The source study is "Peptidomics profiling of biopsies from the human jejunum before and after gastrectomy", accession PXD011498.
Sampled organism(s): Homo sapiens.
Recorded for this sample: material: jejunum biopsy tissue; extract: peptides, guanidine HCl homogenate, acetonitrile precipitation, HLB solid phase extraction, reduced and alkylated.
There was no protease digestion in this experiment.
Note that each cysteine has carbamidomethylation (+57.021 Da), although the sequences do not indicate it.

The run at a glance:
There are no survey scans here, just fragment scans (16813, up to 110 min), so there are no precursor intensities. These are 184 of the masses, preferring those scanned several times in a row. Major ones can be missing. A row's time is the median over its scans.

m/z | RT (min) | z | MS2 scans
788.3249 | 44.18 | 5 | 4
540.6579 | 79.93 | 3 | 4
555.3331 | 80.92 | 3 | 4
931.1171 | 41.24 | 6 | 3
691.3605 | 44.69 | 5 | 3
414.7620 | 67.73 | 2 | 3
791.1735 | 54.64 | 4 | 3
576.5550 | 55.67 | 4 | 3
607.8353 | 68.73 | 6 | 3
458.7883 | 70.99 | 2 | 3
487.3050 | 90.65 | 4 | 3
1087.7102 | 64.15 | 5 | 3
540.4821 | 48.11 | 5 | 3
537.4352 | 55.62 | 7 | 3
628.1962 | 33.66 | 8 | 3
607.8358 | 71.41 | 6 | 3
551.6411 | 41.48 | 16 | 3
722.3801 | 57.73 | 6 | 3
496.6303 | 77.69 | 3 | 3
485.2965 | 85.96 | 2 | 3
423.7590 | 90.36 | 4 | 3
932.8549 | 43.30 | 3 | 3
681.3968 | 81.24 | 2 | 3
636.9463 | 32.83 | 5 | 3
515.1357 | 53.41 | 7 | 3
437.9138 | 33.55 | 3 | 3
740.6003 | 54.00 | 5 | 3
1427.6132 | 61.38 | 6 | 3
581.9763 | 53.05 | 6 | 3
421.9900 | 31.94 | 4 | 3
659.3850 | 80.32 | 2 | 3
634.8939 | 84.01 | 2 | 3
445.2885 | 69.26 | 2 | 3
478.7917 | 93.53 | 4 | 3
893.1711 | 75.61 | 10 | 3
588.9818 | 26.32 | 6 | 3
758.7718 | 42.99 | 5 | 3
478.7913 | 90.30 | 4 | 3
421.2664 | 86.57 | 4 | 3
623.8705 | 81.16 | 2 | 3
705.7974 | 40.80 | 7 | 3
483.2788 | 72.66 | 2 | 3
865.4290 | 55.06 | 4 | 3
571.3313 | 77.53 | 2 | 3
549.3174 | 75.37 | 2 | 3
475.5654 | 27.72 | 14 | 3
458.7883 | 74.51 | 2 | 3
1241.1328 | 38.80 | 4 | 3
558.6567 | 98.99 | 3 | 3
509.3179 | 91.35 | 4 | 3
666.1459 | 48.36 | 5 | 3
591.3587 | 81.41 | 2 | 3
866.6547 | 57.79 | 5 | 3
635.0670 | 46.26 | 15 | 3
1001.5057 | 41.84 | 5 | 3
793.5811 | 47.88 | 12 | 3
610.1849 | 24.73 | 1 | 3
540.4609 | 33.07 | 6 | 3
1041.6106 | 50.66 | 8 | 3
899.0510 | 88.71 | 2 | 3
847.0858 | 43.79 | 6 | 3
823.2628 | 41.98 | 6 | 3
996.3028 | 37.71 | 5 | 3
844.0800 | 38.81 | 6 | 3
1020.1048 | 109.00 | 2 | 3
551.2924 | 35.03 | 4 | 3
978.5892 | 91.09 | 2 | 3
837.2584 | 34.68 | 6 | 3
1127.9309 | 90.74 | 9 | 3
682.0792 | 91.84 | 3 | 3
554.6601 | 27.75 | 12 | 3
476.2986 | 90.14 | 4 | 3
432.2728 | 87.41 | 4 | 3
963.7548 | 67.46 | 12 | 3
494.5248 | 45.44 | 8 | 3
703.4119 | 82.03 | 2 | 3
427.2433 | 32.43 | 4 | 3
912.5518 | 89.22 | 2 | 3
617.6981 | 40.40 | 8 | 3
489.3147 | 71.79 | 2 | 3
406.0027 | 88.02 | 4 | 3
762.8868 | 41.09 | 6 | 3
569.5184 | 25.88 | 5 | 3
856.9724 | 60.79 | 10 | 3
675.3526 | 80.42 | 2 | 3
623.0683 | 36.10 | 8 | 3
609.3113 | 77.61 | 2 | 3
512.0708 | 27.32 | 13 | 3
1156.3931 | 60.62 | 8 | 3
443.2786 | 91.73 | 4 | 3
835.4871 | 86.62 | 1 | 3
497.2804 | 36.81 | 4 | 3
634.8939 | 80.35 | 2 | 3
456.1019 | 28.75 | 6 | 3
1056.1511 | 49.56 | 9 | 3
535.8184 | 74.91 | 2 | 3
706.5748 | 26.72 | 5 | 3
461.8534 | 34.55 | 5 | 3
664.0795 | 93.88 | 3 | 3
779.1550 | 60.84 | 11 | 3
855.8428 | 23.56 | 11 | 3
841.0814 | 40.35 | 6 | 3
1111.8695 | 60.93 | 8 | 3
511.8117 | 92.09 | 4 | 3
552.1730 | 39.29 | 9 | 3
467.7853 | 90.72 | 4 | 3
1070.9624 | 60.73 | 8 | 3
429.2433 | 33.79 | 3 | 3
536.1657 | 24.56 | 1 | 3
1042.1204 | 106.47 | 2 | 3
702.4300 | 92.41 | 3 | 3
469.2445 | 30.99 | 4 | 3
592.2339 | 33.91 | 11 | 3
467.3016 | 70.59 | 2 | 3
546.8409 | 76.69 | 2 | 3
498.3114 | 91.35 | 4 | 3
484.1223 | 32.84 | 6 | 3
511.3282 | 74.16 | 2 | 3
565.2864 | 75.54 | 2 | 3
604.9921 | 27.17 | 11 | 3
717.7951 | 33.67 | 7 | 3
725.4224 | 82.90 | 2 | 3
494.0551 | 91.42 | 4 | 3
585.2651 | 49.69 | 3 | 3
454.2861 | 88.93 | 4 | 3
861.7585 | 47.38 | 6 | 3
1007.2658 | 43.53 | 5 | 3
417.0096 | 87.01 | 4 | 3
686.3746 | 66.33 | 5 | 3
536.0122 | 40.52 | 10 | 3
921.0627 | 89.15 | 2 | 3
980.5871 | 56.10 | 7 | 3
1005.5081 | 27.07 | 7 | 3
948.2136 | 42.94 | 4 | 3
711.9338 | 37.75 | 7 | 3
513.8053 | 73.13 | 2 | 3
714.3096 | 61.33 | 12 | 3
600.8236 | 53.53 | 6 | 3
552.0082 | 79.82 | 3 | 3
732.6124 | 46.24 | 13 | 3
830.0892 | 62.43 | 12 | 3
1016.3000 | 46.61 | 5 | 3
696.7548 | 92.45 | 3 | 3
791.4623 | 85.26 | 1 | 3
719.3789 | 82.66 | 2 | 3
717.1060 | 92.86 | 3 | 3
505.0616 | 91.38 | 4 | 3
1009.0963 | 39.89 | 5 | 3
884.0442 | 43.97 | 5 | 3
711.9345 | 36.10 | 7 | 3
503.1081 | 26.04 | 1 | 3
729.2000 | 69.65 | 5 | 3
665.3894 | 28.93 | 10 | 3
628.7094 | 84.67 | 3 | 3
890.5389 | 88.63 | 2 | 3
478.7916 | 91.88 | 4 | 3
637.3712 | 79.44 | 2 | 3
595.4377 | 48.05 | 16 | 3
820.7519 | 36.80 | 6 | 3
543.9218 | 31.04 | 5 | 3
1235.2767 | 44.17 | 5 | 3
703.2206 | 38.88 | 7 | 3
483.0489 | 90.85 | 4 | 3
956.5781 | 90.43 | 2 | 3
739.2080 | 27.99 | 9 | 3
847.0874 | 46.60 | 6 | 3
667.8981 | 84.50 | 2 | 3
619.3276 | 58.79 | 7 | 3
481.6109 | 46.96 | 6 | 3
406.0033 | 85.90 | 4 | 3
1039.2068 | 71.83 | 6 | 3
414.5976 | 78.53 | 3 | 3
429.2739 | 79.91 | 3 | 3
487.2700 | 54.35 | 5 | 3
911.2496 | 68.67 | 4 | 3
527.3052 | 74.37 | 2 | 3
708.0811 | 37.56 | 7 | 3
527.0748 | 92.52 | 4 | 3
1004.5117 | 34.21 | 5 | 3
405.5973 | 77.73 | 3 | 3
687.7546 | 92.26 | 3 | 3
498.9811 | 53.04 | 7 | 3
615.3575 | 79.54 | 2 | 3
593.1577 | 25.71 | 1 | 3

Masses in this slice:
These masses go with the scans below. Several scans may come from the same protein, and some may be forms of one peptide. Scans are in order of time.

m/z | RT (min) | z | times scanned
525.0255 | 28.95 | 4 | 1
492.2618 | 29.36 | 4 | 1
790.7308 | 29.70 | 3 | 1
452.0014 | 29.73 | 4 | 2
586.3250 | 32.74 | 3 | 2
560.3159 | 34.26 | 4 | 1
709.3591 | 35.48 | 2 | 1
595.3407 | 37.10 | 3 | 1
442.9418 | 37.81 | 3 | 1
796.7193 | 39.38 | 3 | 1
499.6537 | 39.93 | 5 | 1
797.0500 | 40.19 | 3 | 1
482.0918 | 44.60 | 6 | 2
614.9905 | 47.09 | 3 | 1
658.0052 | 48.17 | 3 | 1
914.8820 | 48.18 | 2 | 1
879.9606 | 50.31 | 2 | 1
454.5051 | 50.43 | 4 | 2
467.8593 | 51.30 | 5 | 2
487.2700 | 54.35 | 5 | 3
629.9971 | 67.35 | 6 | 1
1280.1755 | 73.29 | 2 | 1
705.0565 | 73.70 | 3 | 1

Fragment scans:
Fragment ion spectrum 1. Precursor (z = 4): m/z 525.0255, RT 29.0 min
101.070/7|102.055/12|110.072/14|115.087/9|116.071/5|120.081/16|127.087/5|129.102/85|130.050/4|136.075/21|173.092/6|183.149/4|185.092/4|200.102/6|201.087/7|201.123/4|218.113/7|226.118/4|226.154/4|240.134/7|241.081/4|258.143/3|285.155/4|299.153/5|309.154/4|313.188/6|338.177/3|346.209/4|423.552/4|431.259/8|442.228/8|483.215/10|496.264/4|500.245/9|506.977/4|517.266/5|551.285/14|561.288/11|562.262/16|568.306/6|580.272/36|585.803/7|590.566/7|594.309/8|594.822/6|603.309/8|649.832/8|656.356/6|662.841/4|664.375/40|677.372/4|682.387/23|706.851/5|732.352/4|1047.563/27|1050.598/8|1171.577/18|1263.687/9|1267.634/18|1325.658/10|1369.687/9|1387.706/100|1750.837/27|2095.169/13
ID: QEKNPLPSKETIEQEKQA (confidence 0.90)
Annotation: [(101.070, "a1"), (102.055, "imm. E"), (185.092, "b3-NH3(2+)"), (200.102, "y2-H2O"), (201.087, "y2-NH3"), (218.113, "y2"), (241.081, "b2-NH3"), (299.153, "b5(2+)"), (313.188, "PSK internal"), (346.209, "y3"), (442.228, "PSKE internal"), (483.215, "b4-NH3"), (500.245, "b4"), (580.272, "b5-NH3"), (603.309, "y5"), (732.352, "y6"), (1369.687, "y12-H2O"), (1387.706, "y12")]

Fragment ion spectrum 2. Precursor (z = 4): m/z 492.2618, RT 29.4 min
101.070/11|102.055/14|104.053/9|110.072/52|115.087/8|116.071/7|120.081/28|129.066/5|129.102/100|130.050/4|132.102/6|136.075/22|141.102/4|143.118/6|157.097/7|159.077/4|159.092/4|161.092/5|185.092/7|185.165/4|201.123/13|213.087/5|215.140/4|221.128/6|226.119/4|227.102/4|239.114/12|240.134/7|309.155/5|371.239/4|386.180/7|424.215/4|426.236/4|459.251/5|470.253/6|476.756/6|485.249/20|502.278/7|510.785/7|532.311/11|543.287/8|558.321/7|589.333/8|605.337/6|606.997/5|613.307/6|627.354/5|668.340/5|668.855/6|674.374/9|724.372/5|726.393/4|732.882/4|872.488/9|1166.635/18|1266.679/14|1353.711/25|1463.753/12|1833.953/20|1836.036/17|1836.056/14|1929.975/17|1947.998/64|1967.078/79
ID: HTFVQSGSHLAAREKANL (confidence 0.90)
Annotation: [(101.070, "imm. Q"), (102.055, "imm. E"), (110.072, "imm. H"), (120.081, "imm. F"), (132.102, "y1"), (239.114, "b2"), (386.180, "b3"), (485.249, "b4"), (605.337, "y11(2+)"), (613.307, "b5"), (668.855, "y13-NH3(2+)"), (732.882, "y14-NH3(2+)"), (872.488, "y8"), (1266.679, "y12"), (1353.711, "y13"), (1463.753, "y14-H2O")]

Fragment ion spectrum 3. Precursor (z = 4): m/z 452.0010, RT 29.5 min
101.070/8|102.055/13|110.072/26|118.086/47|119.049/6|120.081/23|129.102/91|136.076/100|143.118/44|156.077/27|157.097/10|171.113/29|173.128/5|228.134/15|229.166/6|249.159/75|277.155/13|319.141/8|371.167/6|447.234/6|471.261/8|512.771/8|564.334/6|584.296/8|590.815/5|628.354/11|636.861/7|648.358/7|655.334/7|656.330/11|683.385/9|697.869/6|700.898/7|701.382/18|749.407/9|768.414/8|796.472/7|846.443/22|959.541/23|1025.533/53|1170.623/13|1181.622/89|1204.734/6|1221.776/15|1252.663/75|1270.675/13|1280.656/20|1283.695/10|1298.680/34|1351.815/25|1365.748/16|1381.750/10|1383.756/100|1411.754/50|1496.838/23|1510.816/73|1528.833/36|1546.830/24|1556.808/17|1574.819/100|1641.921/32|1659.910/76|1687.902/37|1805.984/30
ID: YIQQARKAPSGRMSIV (confidence 0.99)
Annotation: [(101.070, "imm. Q"), (118.086, "y1"), (136.076, "imm. Y"), (249.159, "a2"), (277.155, "b2"), (628.354, "y12-NH3(2+)"), (636.861, "y12(2+)"), (700.898, "y13(2+)"), (846.443, "y8"), (959.541, "b8"), (1383.756, "y13-NH3"), (1510.816, "y14-H2O"), (1528.833, "y14"), (1546.830, "a14"), (1556.808, "b14-H2O"), (1574.819, "b14"), (1641.921, "y15"), (1659.910, "a15"), (1687.902, "b15")]

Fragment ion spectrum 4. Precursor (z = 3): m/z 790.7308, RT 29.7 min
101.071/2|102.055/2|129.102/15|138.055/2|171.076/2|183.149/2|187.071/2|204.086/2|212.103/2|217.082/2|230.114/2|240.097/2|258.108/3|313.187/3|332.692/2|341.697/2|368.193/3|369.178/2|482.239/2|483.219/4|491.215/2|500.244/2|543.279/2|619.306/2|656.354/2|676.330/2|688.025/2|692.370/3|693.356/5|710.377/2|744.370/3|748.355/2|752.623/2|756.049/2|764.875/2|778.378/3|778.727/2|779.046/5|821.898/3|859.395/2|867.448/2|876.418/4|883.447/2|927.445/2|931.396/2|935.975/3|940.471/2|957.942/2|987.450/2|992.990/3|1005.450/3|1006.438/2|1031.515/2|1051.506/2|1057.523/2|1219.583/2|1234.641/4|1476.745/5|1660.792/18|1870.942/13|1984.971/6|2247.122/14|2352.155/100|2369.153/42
Compared with scan 1, this peptide measures about 273.10 Da heavier. The peaks in common include scan 1's b4. Shifted by that mass: that scan's y2 to 491.215 (y5 here), y3 to 619.306 (y6 here), y5 to 876.418 (y8 here), y6 to 1005.450 (y9 here), y12 to 1660.792 (y15 here).
ID: QEKNPLPSKETIEQEKQAGES (confidence 0.99)
Annotation: [(101.071, "a1"), (102.055, "imm. E"), (217.082, "y2-H2O"), (230.114, "a2"), (240.097, "b2-H2O"), (258.108, "b2"), (313.187, "PSK internal"), (368.193, "b3-H2O"), (369.178, "b3-NH3"), (482.239, "b4-H2O"), (483.219, "b4-NH3"), (491.215, "y5"), (500.244, "b4"), (543.279, "PSKET internal"), (619.306, "y6"), (692.370, "b6-H2O"), (693.356, "b6-NH3"), (710.377, "b6"), (748.355, "y7"), (821.898, "y15-H2O(2+)"), (859.395, "y8-NH3"), (867.448, "b15-H2O(2+)"), (876.418, "y8"), (927.445, "y17-NH3(2+)"), (935.975, "y17(2+)"), (987.450, "y9-H2O"), (992.990, "y18(2+)"), (1005.450, "y9"), (1031.515, "b18-NH3(2+)"), (1219.583, "y11"), (1234.641, "b11-H2O"), (1476.745, "y13"), (1660.792, "y15"), (1870.942, "y17"), (1984.971, "y18"), (2247.122, "b20-H2O")]

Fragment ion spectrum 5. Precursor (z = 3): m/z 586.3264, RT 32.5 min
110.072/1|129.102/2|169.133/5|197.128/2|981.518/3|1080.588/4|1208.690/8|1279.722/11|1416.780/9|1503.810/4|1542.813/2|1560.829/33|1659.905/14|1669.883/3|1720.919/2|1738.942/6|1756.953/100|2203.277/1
ID: PVGSHAKVSSPQPRGPR (confidence 0.99)
Annotation: [(110.072, "imm. H"), (169.133, "a2"), (197.128, "b2"), (981.518, "y9"), (1080.588, "y10"), (1208.690, "y11"), (1279.722, "y12"), (1416.780, "y13"), (1503.810, "y14"), (1542.813, "y15-H2O"), (1560.829, "y15"), (1659.905, "y16"), (1756.953, "precursor")]

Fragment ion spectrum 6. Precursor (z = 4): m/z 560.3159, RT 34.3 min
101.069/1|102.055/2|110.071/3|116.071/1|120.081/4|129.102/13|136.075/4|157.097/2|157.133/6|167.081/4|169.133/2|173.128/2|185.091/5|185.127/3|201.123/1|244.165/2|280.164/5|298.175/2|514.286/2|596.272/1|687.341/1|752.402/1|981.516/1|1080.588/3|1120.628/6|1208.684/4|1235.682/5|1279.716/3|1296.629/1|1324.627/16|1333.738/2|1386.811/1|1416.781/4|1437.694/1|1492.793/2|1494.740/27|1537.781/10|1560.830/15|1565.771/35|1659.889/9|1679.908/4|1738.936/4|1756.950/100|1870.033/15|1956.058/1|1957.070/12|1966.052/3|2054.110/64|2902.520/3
Relative to scan 5, this peptide measures about 481.28 Da heavier. Shared peaks include scan 5's y9, y10, y11, y12, y13, y15 and y16.
ID: ALPSLPVGSHAKVSSPQPRGPR (confidence 0.99)
Annotation: [(101.069, "imm. Q"), (110.071, "imm. H"), (129.102, "VG-CO internal"), (157.097, "VG internal"), (157.133, "a2"), (167.081, "PS-H2O internal"), (173.128, "SL-CO internal"), (185.091, "PS internal"), (185.127, "b2"), (201.123, "SL internal"), (280.164, "LPS-H2O internal"), (298.175, "LPS internal"), (514.286, "y20(4+)"), (752.402, "y14(2+)"), (981.516, "y9"), (1080.588, "y10"), (1208.684, "y11"), (1279.716, "y12"), (1416.781, "y13"), (1560.830, "y15"), (1659.889, "y16"), (1738.936, "y17-H2O"), (1756.950, "y17"), (1870.033, "y18"), (1957.070, "y19"), (2054.110, "y20")]

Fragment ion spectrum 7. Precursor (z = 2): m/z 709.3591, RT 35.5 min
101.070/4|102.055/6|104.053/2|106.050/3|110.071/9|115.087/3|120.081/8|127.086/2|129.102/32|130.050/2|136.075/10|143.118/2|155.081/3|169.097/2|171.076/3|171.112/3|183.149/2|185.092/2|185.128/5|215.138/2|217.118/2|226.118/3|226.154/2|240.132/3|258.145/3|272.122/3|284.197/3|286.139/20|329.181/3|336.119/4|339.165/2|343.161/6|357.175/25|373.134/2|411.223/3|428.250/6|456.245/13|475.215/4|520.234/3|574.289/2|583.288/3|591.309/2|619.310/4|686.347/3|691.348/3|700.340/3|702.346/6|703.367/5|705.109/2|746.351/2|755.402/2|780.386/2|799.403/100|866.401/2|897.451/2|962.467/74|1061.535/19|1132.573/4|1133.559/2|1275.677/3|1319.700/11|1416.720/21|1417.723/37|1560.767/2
ID: GDIAVYPSGNARPT (confidence 0.90)
Annotation: [(102.055, "y1-H2O"), (136.075, "imm. Y"), (143.118, "AV-CO internal"), (171.112, "AV internal"), (185.092, "PS internal"), (185.128, "IA internal"), (217.118, "y2"), (258.145, "a3"), (284.197, "IAV internal"), (286.139, "b3"), (329.181, "a4"), (339.165, "b4-H2O"), (357.175, "b4"), (428.250, "a5"), (456.245, "b5"), (591.309, "a6"), (619.310, "b6"), (702.346, "y7"), (799.403, "y8"), (962.467, "y9"), (1061.535, "y10"), (1132.573, "y11")]

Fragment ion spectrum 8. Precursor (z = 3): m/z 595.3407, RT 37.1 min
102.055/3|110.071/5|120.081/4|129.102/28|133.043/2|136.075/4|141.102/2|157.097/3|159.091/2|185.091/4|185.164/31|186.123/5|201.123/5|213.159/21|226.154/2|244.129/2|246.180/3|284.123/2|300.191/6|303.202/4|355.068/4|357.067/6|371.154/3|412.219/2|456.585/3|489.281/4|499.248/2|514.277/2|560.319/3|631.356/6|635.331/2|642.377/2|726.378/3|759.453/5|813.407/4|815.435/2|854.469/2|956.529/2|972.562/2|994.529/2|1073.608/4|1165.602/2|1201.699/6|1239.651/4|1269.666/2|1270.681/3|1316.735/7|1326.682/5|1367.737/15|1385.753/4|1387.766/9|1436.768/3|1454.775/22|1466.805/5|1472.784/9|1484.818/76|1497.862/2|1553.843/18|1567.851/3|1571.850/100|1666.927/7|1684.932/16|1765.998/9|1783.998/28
ID: VLSPADKTNVKAAWGKV (confidence 0.99)
Annotation: [(157.097, "SP-CO internal"), (159.091, "imm. W"), (185.091, "SP internal"), (185.164, "a2"), (186.123, "GK internal"), (201.123, "LS internal"), (213.159, "b2"), (244.129, "DK internal"), (246.180, "y2"), (284.123, "PAD internal"), (300.191, "b3"), (303.202, "y3"), (371.154, "SPAD internal"), (412.219, "PADK internal"), (489.281, "y4"), (560.319, "y5"), (631.356, "y6"), (759.453, "y7"), (972.562, "y9"), (1073.608, "y10"), (1201.699, "y11"), (1316.735, "y12"), (1387.766, "y13"), (1466.805, "y14-H2O"), (1484.818, "y14"), (1553.843, "y15-H2O"), (1571.850, "y15"), (1666.927, "b16"), (1684.932, "y16"), (1783.998, "precursor")]

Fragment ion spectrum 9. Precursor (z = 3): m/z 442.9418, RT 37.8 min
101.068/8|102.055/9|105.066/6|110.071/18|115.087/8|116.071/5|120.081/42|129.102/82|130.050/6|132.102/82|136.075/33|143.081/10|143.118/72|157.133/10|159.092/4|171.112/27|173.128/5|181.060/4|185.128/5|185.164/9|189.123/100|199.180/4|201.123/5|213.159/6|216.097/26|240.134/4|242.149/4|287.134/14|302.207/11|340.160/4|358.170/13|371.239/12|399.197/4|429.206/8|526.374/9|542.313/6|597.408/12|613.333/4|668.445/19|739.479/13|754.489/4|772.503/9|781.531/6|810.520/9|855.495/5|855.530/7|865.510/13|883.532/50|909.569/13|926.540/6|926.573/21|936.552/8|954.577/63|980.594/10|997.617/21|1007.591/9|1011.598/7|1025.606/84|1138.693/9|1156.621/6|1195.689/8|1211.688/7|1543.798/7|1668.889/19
ID: GKKLVAASQAALGL (confidence 0.98)
Annotation: [(115.087, "AA-CO internal"), (132.102, "y1"), (143.081, "AA internal"), (157.133, "AL-CO internal"), (171.112, "y2-H2O"), (185.128, "AL internal"), (185.164, "LV-CO internal"), (189.123, "y2"), (213.159, "LV internal"), (216.097, "SQ internal"), (242.149, "VAA internal"), (287.134, "ASQ internal"), (302.207, "y3"), (358.170, "AASQ internal"), (526.374, "b5"), (597.408, "b6"), (668.445, "b7"), (883.532, "b9"), (926.573, "a10"), (936.552, "b10-H2O"), (954.577, "b10"), (997.617, "a11"), (1007.591, "b11-H2O"), (1025.606, "b11"), (1138.693, "b12")]

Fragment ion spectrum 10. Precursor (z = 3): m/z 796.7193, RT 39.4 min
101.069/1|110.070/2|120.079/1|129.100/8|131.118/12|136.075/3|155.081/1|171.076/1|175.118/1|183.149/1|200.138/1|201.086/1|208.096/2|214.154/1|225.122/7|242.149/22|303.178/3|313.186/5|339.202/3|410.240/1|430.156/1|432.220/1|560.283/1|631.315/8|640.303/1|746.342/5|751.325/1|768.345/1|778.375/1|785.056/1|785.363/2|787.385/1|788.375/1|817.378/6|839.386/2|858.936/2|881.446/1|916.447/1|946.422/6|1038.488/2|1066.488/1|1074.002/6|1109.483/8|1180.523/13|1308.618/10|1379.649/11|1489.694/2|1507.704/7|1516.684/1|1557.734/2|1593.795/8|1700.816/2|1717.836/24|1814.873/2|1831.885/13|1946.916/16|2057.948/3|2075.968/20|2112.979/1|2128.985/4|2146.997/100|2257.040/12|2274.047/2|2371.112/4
ID: LQAEDDPLQAKAYEADAQEQR-[Amidated] (confidence 0.90)
Annotation: [(136.075, "imm. Y"), (200.138, "AK internal"), (201.086, "AE internal"), (214.154, "a2"), (225.122, "b2-NH3"), (242.149, "b2"), (313.186, "b3"), (339.202, "PLQ internal"), (410.240, "PLQA internal"), (751.325, "b7-H2O"), (858.936, "y15(2+)"), (916.447, "y16(2+)"), (1038.488, "y18(2+)"), (1074.002, "y19(2+)"), (1489.694, "y13-NH3"), (1814.873, "y16-NH3"), (1831.885, "y16"), (1946.916, "y17"), (2057.948, "y18-H2O"), (2075.968, "y18"), (2128.985, "y19-H2O"), (2146.997, "y19"), (2257.040, "y20-H2O")]

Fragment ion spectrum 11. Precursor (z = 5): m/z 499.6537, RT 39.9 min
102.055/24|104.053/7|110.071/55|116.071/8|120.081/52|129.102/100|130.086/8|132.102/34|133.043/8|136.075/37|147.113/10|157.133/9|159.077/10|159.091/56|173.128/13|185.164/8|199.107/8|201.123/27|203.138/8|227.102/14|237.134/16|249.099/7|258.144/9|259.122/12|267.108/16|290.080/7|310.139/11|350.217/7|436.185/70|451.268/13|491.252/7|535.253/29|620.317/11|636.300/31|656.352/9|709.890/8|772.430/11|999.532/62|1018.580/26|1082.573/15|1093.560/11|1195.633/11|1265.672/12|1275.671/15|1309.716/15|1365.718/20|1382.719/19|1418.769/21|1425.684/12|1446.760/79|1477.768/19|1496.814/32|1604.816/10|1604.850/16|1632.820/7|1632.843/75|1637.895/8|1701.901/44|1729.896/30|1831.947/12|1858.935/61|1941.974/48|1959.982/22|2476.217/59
ID: HEWKKLIM[Oxidation]VQHWPETVCEK (confidence 0.95)
Annotation: [(102.055, "imm. E"), (104.053, "imm. M"), (110.071, "imm. H"), (129.102, "y1-H2O"), (130.086, "y1-NH3"), (133.043, "imm. C(cam)"), (147.113, "y1"), (159.091, "imm. W"), (173.128, "TV-CO internal"), (199.107, "PE-CO internal"), (201.123, "TV internal"), (227.102, "PE internal"), (249.099, "b2-H2O"), (258.144, "y2-H2O"), (259.122, "y4-H2O(2+)"), (267.108, "b2"), (290.080, "CE internal"), (310.139, "y5-NH3(2+)"), (436.185, "y3"), (535.253, "y4"), (620.317, "b14(3+)"), (636.300, "y5"), (1018.580, "b8-CH4SO"), (1082.573, "b8"), (1309.716, "b10"), (1418.769, "a11"), (1446.760, "b11"), (1604.850, "a12"), (1632.843, "b12"), (1701.901, "a13"), (1729.896, "b13"), (1858.935, "b14"), (1941.974, "b15-H2O"), (1959.982, "b15")]

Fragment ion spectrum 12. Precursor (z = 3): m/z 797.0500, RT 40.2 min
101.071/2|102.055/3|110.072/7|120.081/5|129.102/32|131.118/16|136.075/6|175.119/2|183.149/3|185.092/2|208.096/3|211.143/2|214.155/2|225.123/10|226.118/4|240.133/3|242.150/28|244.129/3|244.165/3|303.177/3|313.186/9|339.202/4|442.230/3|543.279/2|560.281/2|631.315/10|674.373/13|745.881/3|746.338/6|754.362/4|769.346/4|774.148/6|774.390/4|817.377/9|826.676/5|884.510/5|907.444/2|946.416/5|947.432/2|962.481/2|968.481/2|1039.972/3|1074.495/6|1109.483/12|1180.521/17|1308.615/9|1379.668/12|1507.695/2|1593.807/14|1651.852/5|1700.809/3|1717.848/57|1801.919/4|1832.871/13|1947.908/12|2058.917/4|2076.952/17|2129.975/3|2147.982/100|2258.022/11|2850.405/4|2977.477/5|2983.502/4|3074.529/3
Relative to scan 10, the neutral mass is about 0.99 Da heavier. Shared peaks include scan 10's b2 and b3. Moved by the same mass, divided by the ion's charge: scan 10's y16 to 1832.871, y17 to 1947.908, y18 to 2076.952, y19 to 2147.982, y19(2+) to 1074.495.
ID: LQAEDDPLQAKAYEADAQEQR (confidence 0.99)
Annotation: [(101.071, "imm. Q"), (102.055, "imm. E"), (136.075, "imm. Y"), (175.119, "y1"), (183.149, "PL-CO internal"), (211.143, "PL internal"), (214.155, "a2"), (225.123, "b2-NH3"), (242.150, "b2"), (303.177, "y2"), (313.186, "b3"), (339.202, "PLQ internal"), (442.230, "b4"), (560.281, "y4"), (631.315, "y5"), (746.338, "y6"), (754.362, "y13(2+)"), (769.346, "b7"), (817.377, "y7"), (946.416, "y8"), (1074.495, "y19(2+)"), (1109.483, "y9"), (1180.521, "y10"), (1308.615, "y11"), (1379.668, "y12"), (1507.695, "y13"), (1700.809, "y15-NH3"), (1717.848, "y15"), (1832.871, "y16"), (1947.908, "y17"), (2058.917, "y18-H2O"), (2076.952, "y18"), (2129.975, "y19-H2O"), (2147.982, "y19"), (2258.022, "y20-H2O")]

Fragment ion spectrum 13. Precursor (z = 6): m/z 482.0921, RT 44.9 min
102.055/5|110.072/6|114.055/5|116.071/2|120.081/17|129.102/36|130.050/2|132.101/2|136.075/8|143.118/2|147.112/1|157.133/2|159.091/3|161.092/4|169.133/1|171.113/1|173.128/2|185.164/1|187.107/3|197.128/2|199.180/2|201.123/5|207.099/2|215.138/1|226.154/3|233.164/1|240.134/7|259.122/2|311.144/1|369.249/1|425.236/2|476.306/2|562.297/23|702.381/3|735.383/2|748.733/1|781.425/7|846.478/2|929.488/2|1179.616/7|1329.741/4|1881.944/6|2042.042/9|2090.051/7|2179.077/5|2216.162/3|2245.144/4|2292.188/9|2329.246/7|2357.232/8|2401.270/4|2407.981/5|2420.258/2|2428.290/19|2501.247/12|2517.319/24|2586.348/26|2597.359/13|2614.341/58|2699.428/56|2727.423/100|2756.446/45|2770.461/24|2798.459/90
ID: [Acetyl]-AEKPKLHYFNARGRMESTRWLLAA (confidence 0.90)
Annotation: [(102.055, "imm. E"), (110.072, "imm. H"), (114.055, "b1"), (120.081, "imm. F"), (136.075, "imm. Y"), (159.091, "imm. W"), (161.092, "y2"), (226.154, "KP internal"), (369.249, "y4-H2O"), (846.478, "b7"), (2042.042, "y17"), (2179.077, "y18"), (2292.188, "y19"), (2420.258, "y20"), (2501.247, "b20"), (2517.319, "y21"), (2586.348, "a21"), (2597.359, "b21-NH3"), (2614.341, "b21"), (2699.428, "a22"), (2727.423, "b22"), (2756.446, "y23-H2O"), (2770.461, "a23"), (2798.459, "b23")]

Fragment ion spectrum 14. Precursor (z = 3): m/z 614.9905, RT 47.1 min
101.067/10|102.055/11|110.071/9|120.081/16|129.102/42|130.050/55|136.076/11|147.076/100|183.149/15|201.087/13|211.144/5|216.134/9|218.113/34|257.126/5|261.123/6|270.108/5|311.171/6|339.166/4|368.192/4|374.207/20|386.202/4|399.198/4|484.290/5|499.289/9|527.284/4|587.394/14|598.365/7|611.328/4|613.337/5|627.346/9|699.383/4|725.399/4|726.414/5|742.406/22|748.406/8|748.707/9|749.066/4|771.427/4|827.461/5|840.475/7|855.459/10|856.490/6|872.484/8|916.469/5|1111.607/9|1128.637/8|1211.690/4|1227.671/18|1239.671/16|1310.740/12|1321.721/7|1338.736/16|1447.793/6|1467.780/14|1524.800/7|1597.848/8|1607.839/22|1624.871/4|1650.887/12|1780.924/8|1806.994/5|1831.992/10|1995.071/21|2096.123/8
ID: [Acetyl]-ASKGLQDLKQQVEGTAQ (confidence 0.98)
Annotation: [(102.055, "imm. E"), (130.050, "y1-NH3"), (147.076, "y1"), (201.087, "b2"), (216.134, "SK internal"), (218.113, "y2"), (257.126, "QQ internal"), (311.171, "b3-H2O"), (368.192, "b4-H2O"), (386.202, "b4"), (484.290, "KQQV internal"), (499.289, "b5"), (611.328, "b11-H2O(2+)"), (627.346, "b6"), (827.461, "a8"), (855.459, "b8"), (1111.607, "b10"), (1239.671, "b11"), (1310.740, "a12"), (1321.721, "b12-NH3"), (1338.736, "b12"), (1467.780, "b13"), (1524.800, "b14"), (1607.839, "b15-H2O"), (1624.871, "y15-H2O")]

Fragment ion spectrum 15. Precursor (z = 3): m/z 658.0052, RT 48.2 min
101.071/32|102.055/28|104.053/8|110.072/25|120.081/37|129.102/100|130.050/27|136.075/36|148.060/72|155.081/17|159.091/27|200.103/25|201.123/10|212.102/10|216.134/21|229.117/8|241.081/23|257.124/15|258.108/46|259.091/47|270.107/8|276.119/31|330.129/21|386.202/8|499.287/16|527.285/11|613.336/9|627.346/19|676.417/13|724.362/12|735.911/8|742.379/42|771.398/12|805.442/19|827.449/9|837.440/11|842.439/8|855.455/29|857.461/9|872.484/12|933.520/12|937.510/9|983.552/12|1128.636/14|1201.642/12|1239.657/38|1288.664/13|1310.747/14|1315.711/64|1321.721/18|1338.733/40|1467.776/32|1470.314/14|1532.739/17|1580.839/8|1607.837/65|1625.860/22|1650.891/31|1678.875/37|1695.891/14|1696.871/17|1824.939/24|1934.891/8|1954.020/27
Compared with scan 14, this peptide measures about 129.04 Da heavier. The peaks in common include scan 14's b4, b5, b6, b8, b11, b12 and b13. Shifted by that mass: scan 14's y1 to 276.119 (y2 here).
ID: [Acetyl]-ASKGLQDLKQQVEGTAQE (confidence 0.99)
Annotation: [(101.071, "imm. Q"), (102.055, "imm. E"), (130.050, "y1-H2O"), (148.060, "y1"), (200.103, "AQ internal"), (201.123, "DL-CO internal"), (216.134, "SK internal"), (229.117, "DL internal"), (257.124, "QQ internal"), (258.108, "y2-H2O"), (259.091, "y2-NH3"), (276.119, "y2"), (330.129, "y3-NH3"), (386.202, "b4"), (499.287, "b5"), (627.346, "b6"), (724.362, "b7-H2O"), (742.379, "b7"), (837.440, "b8-H2O"), (855.455, "b8"), (983.552, "b9"), (1239.657, "b11"), (1310.747, "a12"), (1321.721, "b12-NH3"), (1338.733, "b12"), (1467.776, "b13"), (1607.837, "b15-H2O"), (1625.860, "b15"), (1678.875, "b16-H2O"), (1696.871, "b16"), (1824.939, "b17")]

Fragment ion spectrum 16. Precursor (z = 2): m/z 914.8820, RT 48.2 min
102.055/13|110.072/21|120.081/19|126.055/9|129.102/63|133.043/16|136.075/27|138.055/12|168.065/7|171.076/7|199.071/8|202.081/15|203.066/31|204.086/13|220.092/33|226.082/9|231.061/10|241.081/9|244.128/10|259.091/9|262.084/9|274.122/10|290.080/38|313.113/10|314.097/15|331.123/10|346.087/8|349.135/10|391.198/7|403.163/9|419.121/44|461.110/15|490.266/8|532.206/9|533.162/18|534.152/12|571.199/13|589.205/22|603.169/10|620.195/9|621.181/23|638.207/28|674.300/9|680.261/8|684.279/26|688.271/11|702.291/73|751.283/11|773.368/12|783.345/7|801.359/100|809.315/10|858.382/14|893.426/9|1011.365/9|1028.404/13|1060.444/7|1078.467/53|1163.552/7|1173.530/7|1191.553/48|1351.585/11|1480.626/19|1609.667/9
ID: DDDDKIVGGYICEENS (confidence 0.99)
Annotation: [(102.055, "imm. E"), (133.043, "imm. C(cam)"), (136.075, "imm. Y"), (202.081, "y2-H2O"), (203.066, "a2"), (220.092, "y2"), (231.061, "b2"), (241.081, "EE-H2O internal"), (244.128, "DK internal"), (259.091, "EE internal"), (262.084, "CE-CO internal"), (274.122, "IC internal"), (290.080, "CE internal"), (331.123, "y3-H2O"), (346.087, "b3"), (349.135, "y3"), (391.198, "GGYI internal"), (403.163, "ICE internal"), (419.121, "CEE internal"), (461.110, "b4"), (532.206, "ICEE internal"), (533.162, "CEEN internal"), (571.199, "b5-H2O"), (589.205, "b5"), (620.195, "y5-H2O"), (621.181, "y5-NH3"), (638.207, "y5"), (674.300, "a6"), (684.279, "b6-H2O"), (702.291, "b6"), (751.283, "y6"), (773.368, "a7"), (783.345, "b7-H2O"), (801.359, "b7"), (858.382, "b8"), (1011.365, "y9-NH3"), (1028.404, "y9"), (1078.467, "b10"), (1163.552, "a11"), (1173.530, "b11-H2O"), (1191.553, "b11"), (1351.585, "b12"), (1480.626, "b13"), (1609.667, "b14")]

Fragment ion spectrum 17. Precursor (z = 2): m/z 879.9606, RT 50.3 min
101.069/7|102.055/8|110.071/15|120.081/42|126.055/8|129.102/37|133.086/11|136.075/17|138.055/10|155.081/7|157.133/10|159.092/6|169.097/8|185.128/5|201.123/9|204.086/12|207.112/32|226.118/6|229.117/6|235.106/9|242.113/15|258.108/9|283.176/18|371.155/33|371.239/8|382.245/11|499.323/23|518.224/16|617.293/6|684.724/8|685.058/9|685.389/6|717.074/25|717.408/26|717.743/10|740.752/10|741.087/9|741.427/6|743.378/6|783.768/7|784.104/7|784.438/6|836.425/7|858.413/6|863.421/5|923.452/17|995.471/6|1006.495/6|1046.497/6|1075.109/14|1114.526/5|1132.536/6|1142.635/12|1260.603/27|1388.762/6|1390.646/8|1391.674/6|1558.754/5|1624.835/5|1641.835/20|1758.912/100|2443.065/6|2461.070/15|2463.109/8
ID: [Acetyl]-AQEFVNCKIQPGKVV (confidence 0.99)
Annotation: [(102.055, "imm. E"), (120.081, "imm. F"), (242.113, "b2"), (283.176, "PGK internal"), (371.155, "b3"), (382.245, "PGKV internal"), (499.323, "y5"), (518.224, "b4"), (617.293, "b5"), (1114.526, "b9-H2O"), (1132.536, "b9"), (1142.635, "y10"), (1260.603, "b10"), (1388.762, "y12"), (1641.835, "b14"), (1758.912, "precursor")]

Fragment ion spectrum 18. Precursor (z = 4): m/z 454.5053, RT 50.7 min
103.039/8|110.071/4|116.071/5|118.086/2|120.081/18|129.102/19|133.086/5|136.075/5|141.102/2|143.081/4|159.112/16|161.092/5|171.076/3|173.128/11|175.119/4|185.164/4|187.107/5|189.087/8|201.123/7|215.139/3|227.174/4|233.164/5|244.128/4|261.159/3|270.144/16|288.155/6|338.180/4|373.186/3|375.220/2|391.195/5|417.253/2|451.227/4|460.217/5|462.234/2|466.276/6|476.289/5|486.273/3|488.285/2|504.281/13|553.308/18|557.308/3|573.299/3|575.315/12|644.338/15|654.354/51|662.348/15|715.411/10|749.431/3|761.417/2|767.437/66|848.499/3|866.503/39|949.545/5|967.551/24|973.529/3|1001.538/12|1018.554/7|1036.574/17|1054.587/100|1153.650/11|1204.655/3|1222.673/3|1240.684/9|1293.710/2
ID: DKFLASVSTVLTSKYR (confidence 0.98)
Annotation: [(120.081, "imm. F"), (136.075, "imm. Y"), (159.112, "SV-CO internal"), (161.092, "ST-CO internal"), (171.076, "ST-H2O internal"), (173.128, "TV-CO internal"), (175.119, "y1"), (187.107, "SV internal"), (189.087, "ST internal"), (201.123, "TV internal"), (215.139, "LT internal"), (233.164, "FL-CO internal"), (244.128, "b2"), (261.159, "FL internal"), (270.144, "VST-H2O internal"), (288.155, "VST internal"), (338.180, "y2"), (373.186, "b3-H2O"), (375.220, "y6-H2O(2+)"), (391.195, "b3"), (466.276, "y3"), (486.273, "b4-H2O"), (504.281, "b4"), (553.308, "y4"), (557.308, "b5-H2O"), (575.315, "b5"), (644.338, "b6-H2O"), (654.354, "y5"), (662.348, "b6"), (749.431, "y6-H2O"), (761.417, "b7"), (767.437, "y6"), (848.499, "y7-H2O"), (866.503, "y7"), (949.545, "y8-H2O"), (967.551, "y8"), (1036.574, "y9-H2O"), (1054.587, "y9"), (1153.650, "y10"), (1222.673, "y11-H2O"), (1240.684, "y11"), (1293.710, "y12-H2O")]

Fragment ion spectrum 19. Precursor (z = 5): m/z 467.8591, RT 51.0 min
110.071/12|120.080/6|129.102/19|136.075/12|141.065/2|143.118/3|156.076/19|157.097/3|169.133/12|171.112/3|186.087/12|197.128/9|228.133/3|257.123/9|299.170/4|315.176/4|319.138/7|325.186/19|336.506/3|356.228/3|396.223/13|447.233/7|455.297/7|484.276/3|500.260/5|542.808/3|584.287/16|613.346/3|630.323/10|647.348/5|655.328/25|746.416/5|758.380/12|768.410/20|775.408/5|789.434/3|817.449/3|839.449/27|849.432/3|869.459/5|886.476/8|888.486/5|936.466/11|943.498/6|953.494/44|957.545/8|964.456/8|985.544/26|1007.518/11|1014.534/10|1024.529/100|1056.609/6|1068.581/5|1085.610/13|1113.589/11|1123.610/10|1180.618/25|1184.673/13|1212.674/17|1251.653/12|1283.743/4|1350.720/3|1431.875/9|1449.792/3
ID: PVQAAYQKVVAGVANALAHKYH (confidence 0.99)
Annotation: [(110.071, "imm. H"), (129.102, "GV-CO internal"), (136.075, "imm. Y"), (143.118, "VA-CO internal"), (156.076, "y1"), (157.097, "GV internal"), (169.133, "a2"), (171.112, "VA internal"), (186.087, "AN internal"), (197.128, "b2"), (228.133, "VQ internal"), (257.123, "ANA internal"), (299.170, "VQA internal"), (319.138, "y2"), (325.186, "b3"), (356.228, "QKV internal"), (396.223, "b4"), (447.233, "y3"), (455.297, "QKVV internal"), (500.260, "AHKY internal"), (542.808, "b10(2+)"), (584.287, "y4"), (630.323, "b6"), (647.348, "y18(3+)"), (655.328, "y5"), (758.380, "b7"), (768.410, "y6"), (839.449, "y7"), (886.476, "b8"), (936.466, "y8-NH3"), (953.494, "y8"), (957.545, "a9"), (985.544, "b9"), (1024.529, "y9"), (1180.618, "y11"), (1184.673, "a12"), (1212.674, "b12"), (1251.653, "y12"), (1350.720, "y13"), (1449.792, "y14")]

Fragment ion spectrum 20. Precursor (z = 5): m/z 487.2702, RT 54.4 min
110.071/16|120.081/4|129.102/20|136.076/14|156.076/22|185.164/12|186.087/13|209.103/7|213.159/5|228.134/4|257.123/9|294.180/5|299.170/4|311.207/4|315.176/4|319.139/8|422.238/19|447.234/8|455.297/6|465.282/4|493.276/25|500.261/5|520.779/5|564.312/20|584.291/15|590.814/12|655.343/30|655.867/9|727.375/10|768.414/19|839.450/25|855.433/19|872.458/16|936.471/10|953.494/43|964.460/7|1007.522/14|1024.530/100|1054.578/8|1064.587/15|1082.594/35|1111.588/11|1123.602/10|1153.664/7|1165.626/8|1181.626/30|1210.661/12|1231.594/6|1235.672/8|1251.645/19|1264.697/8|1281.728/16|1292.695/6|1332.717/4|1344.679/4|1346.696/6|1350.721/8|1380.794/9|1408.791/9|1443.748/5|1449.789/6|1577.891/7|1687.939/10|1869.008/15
Compared with scan 19, this peptide measures about 97.06 Da heavier. Recurring here: that scan's y4, y6, y7, y8, y9, y12, y13 and y14. Shifted by that mass: that scan's b2 to 294.180 (b3 here), b3 to 422.238 (b4 here), b4 to 493.276 (b5 here), b6 to 727.375 (b7 here), b7 to 855.433 (b8 here).
ID: PPVQAAYQKVVAGVANALAHKYH (confidence 0.99)
Annotation: [(110.071, "imm. H"), (136.076, "imm. Y"), (156.076, "y1"), (186.087, "AN internal"), (209.103, "AH internal"), (228.134, "VQ internal"), (257.123, "ANA internal"), (294.180, "b3"), (299.170, "VQA internal"), (319.139, "y2"), (422.238, "b4"), (447.234, "y3"), (455.297, "QKVV internal"), (465.282, "a5"), (493.276, "b5"), (500.261, "AHKY internal"), (564.312, "b6"), (584.291, "y4"), (590.814, "y11(2+)"), (727.375, "b7"), (768.414, "y6"), (839.450, "y7"), (855.433, "b8"), (936.471, "y8-NH3"), (953.494, "y8"), (1024.530, "y9"), (1064.587, "b10-H2O"), (1082.594, "b10"), (1123.602, "y10"), (1235.672, "b12-NH3"), (1251.645, "y12"), (1292.695, "b13-NH3"), (1350.721, "y13"), (1380.794, "a14"), (1408.791, "b14"), (1449.789, "y14"), (1577.891, "y15"), (1869.008, "y17")]

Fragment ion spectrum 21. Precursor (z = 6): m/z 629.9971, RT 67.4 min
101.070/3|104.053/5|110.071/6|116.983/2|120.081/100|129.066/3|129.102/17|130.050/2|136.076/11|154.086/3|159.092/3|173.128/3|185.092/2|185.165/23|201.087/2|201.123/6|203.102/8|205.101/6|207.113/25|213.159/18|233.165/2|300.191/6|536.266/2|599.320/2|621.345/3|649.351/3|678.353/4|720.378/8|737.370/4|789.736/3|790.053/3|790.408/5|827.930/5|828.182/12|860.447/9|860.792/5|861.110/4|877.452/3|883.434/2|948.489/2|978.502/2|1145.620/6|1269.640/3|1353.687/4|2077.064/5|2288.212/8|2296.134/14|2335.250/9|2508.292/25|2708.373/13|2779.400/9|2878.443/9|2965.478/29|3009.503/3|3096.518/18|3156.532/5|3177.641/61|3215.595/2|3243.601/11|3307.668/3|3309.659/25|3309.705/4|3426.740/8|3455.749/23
ID: no confident match

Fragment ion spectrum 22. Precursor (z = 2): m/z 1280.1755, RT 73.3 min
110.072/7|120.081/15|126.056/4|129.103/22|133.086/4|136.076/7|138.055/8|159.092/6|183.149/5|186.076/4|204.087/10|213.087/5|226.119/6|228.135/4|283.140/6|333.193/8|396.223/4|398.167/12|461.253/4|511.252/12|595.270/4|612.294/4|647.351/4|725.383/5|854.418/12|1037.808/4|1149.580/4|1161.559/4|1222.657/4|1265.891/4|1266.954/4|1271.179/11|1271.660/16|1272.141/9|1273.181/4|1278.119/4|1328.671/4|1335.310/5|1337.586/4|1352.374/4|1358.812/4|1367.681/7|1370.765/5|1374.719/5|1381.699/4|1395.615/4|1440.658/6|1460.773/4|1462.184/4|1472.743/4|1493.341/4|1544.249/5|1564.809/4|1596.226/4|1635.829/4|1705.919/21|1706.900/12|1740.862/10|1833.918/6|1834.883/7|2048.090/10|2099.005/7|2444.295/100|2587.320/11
ID: DPANITLEPMEIRTFLASVQWK (confidence 0.90)
Annotation: [(120.081, "imm. F"), (129.103, "y1-H2O"), (159.092, "imm. W"), (213.087, "b2"), (228.135, "NI internal"), (283.140, "PAN internal"), (333.193, "y2"), (396.223, "PANI internal"), (398.167, "b4"), (461.253, "y3"), (511.252, "b5"), (595.270, "b6-NH3"), (612.294, "b6"), (647.351, "y5"), (725.383, "b7"), (854.418, "b8"), (1222.657, "y21(2+)"), (1271.660, "precursor-NH3(2+)"), (1705.919, "y14"), (2444.295, "y21")]

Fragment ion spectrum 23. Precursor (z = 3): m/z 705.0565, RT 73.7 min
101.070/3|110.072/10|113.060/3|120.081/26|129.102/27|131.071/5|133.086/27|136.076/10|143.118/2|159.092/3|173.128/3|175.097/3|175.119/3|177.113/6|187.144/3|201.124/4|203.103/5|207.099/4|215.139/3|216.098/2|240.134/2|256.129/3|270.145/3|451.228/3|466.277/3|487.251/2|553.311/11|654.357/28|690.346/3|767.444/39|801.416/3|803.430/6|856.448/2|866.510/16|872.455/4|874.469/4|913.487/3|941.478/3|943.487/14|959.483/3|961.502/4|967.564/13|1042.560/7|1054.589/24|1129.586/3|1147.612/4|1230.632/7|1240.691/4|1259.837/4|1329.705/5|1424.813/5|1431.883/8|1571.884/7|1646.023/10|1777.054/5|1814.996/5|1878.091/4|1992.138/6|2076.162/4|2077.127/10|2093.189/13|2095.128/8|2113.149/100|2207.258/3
ID: ASLDKFLANVSTVLTSKYR (confidence 0.90)
Annotation: [(120.081, "imm. F"), (136.076, "imm. Y"), (175.119, "y1"), (466.277, "y3"), (553.311, "y4"), (654.357, "y5"), (767.444, "y6"), (866.510, "y7"), (943.487, "b9-NH3"), (967.564, "y8"), (1042.560, "b10-NH3"), (1054.589, "y9"), (1129.586, "b11-NH3"), (1230.632, "b12-NH3"), (1329.705, "b13-NH3")]

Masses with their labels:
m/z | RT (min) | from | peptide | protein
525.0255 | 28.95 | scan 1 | QEKNPLPSKETIEQEKQA | TMSB4X
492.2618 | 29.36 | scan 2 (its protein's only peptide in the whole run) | HTFVQSGSHLAAREKANL | CAT (rests on one peptide)
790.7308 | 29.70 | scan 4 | QEKNPLPSKETIEQEKQAGES | TMSB4X
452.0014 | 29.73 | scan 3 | YIQQARKAPSGRMSIV | CCK
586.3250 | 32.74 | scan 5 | PVGSHAKVSSPQPRGPR | GIP
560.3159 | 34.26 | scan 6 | ALPSLPVGSHAKVSSPQPRGPR | GIP
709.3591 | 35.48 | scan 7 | GDIAVYPSGNARPT | HMGCS2
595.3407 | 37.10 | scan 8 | VLSPADKTNVKAAWGKV | HBA1 (or a close relative)
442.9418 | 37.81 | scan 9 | GKKLVAASQAALGL | ALB
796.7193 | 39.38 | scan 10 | LQAEDDPLQAKAYEADAQEQR-[Amidated] | DEFA6
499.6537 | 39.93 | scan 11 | HEWKKLIM[Oxidation]VQHWPETVCEK | RNASET2
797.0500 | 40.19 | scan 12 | LQAEDDPLQAKAYEADAQEQR | DEFA6
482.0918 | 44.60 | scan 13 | [Acetyl]-AEKPKLHYFNARGRMESTRWLLAA | GSTA1
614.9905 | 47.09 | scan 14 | [Acetyl]-ASKGLQDLKQQVEGTAQ | ADIRF
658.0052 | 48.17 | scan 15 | [Acetyl]-ASKGLQDLKQQVEGTAQE | ADIRF
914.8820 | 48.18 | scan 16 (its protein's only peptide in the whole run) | DDDDKIVGGYICEENS | PRSS2 (rests on one peptide)
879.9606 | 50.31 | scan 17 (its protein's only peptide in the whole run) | [Acetyl]-AQEFVNCKIQPGKVV | GLRX (rests on one peptide)
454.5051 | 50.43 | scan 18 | DKFLASVSTVLTSKYR | HBA1 (or a close relative)
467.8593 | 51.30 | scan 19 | PVQAAYQKVVAGVANALAHKYH | HBB (or a close relative)
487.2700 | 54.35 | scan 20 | PPVQAAYQKVVAGVANALAHKYH | HBB (or a close relative)
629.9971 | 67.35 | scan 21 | unlabelled | -
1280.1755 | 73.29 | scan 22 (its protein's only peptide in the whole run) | DPANITLEPMEIRTFLASVQWK | MAN2B1 (rests on one peptide)
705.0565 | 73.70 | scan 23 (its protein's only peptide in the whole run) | ASLDKFLANVSTVLTSKYR | HBA of Bos taurus (or a close relative), a contaminant (rests on one peptide)

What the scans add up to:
- Scans 1 and 4: 2 peptides of Thymosin beta-4 (TMSB4X, P62328). These scans cover residues 24-44 of its 44 residues.
- Scans 5 and 6: 2 peptides of Gastric inhibitory polypeptide (GIP, P09681). These scans cover residues 30-51 of its 153 residues.
- Scans 8 and 18: 2 peptides of Hemoglobin subunit alpha (HBA1, P69905). These scans cover residues 2-18 and 127-142 of its 142 residues.
- Scans 14 and 15: 2 peptides of Adipogenesis regulatory factor (ADIRF, Q15847). These scans cover residues 2-19 of its 76 residues.
- Scans 19 and 20: 2 peptides of Hemoglobin subunit beta (HBB, P68871). These scans cover residues 125-147 of its 147 residues.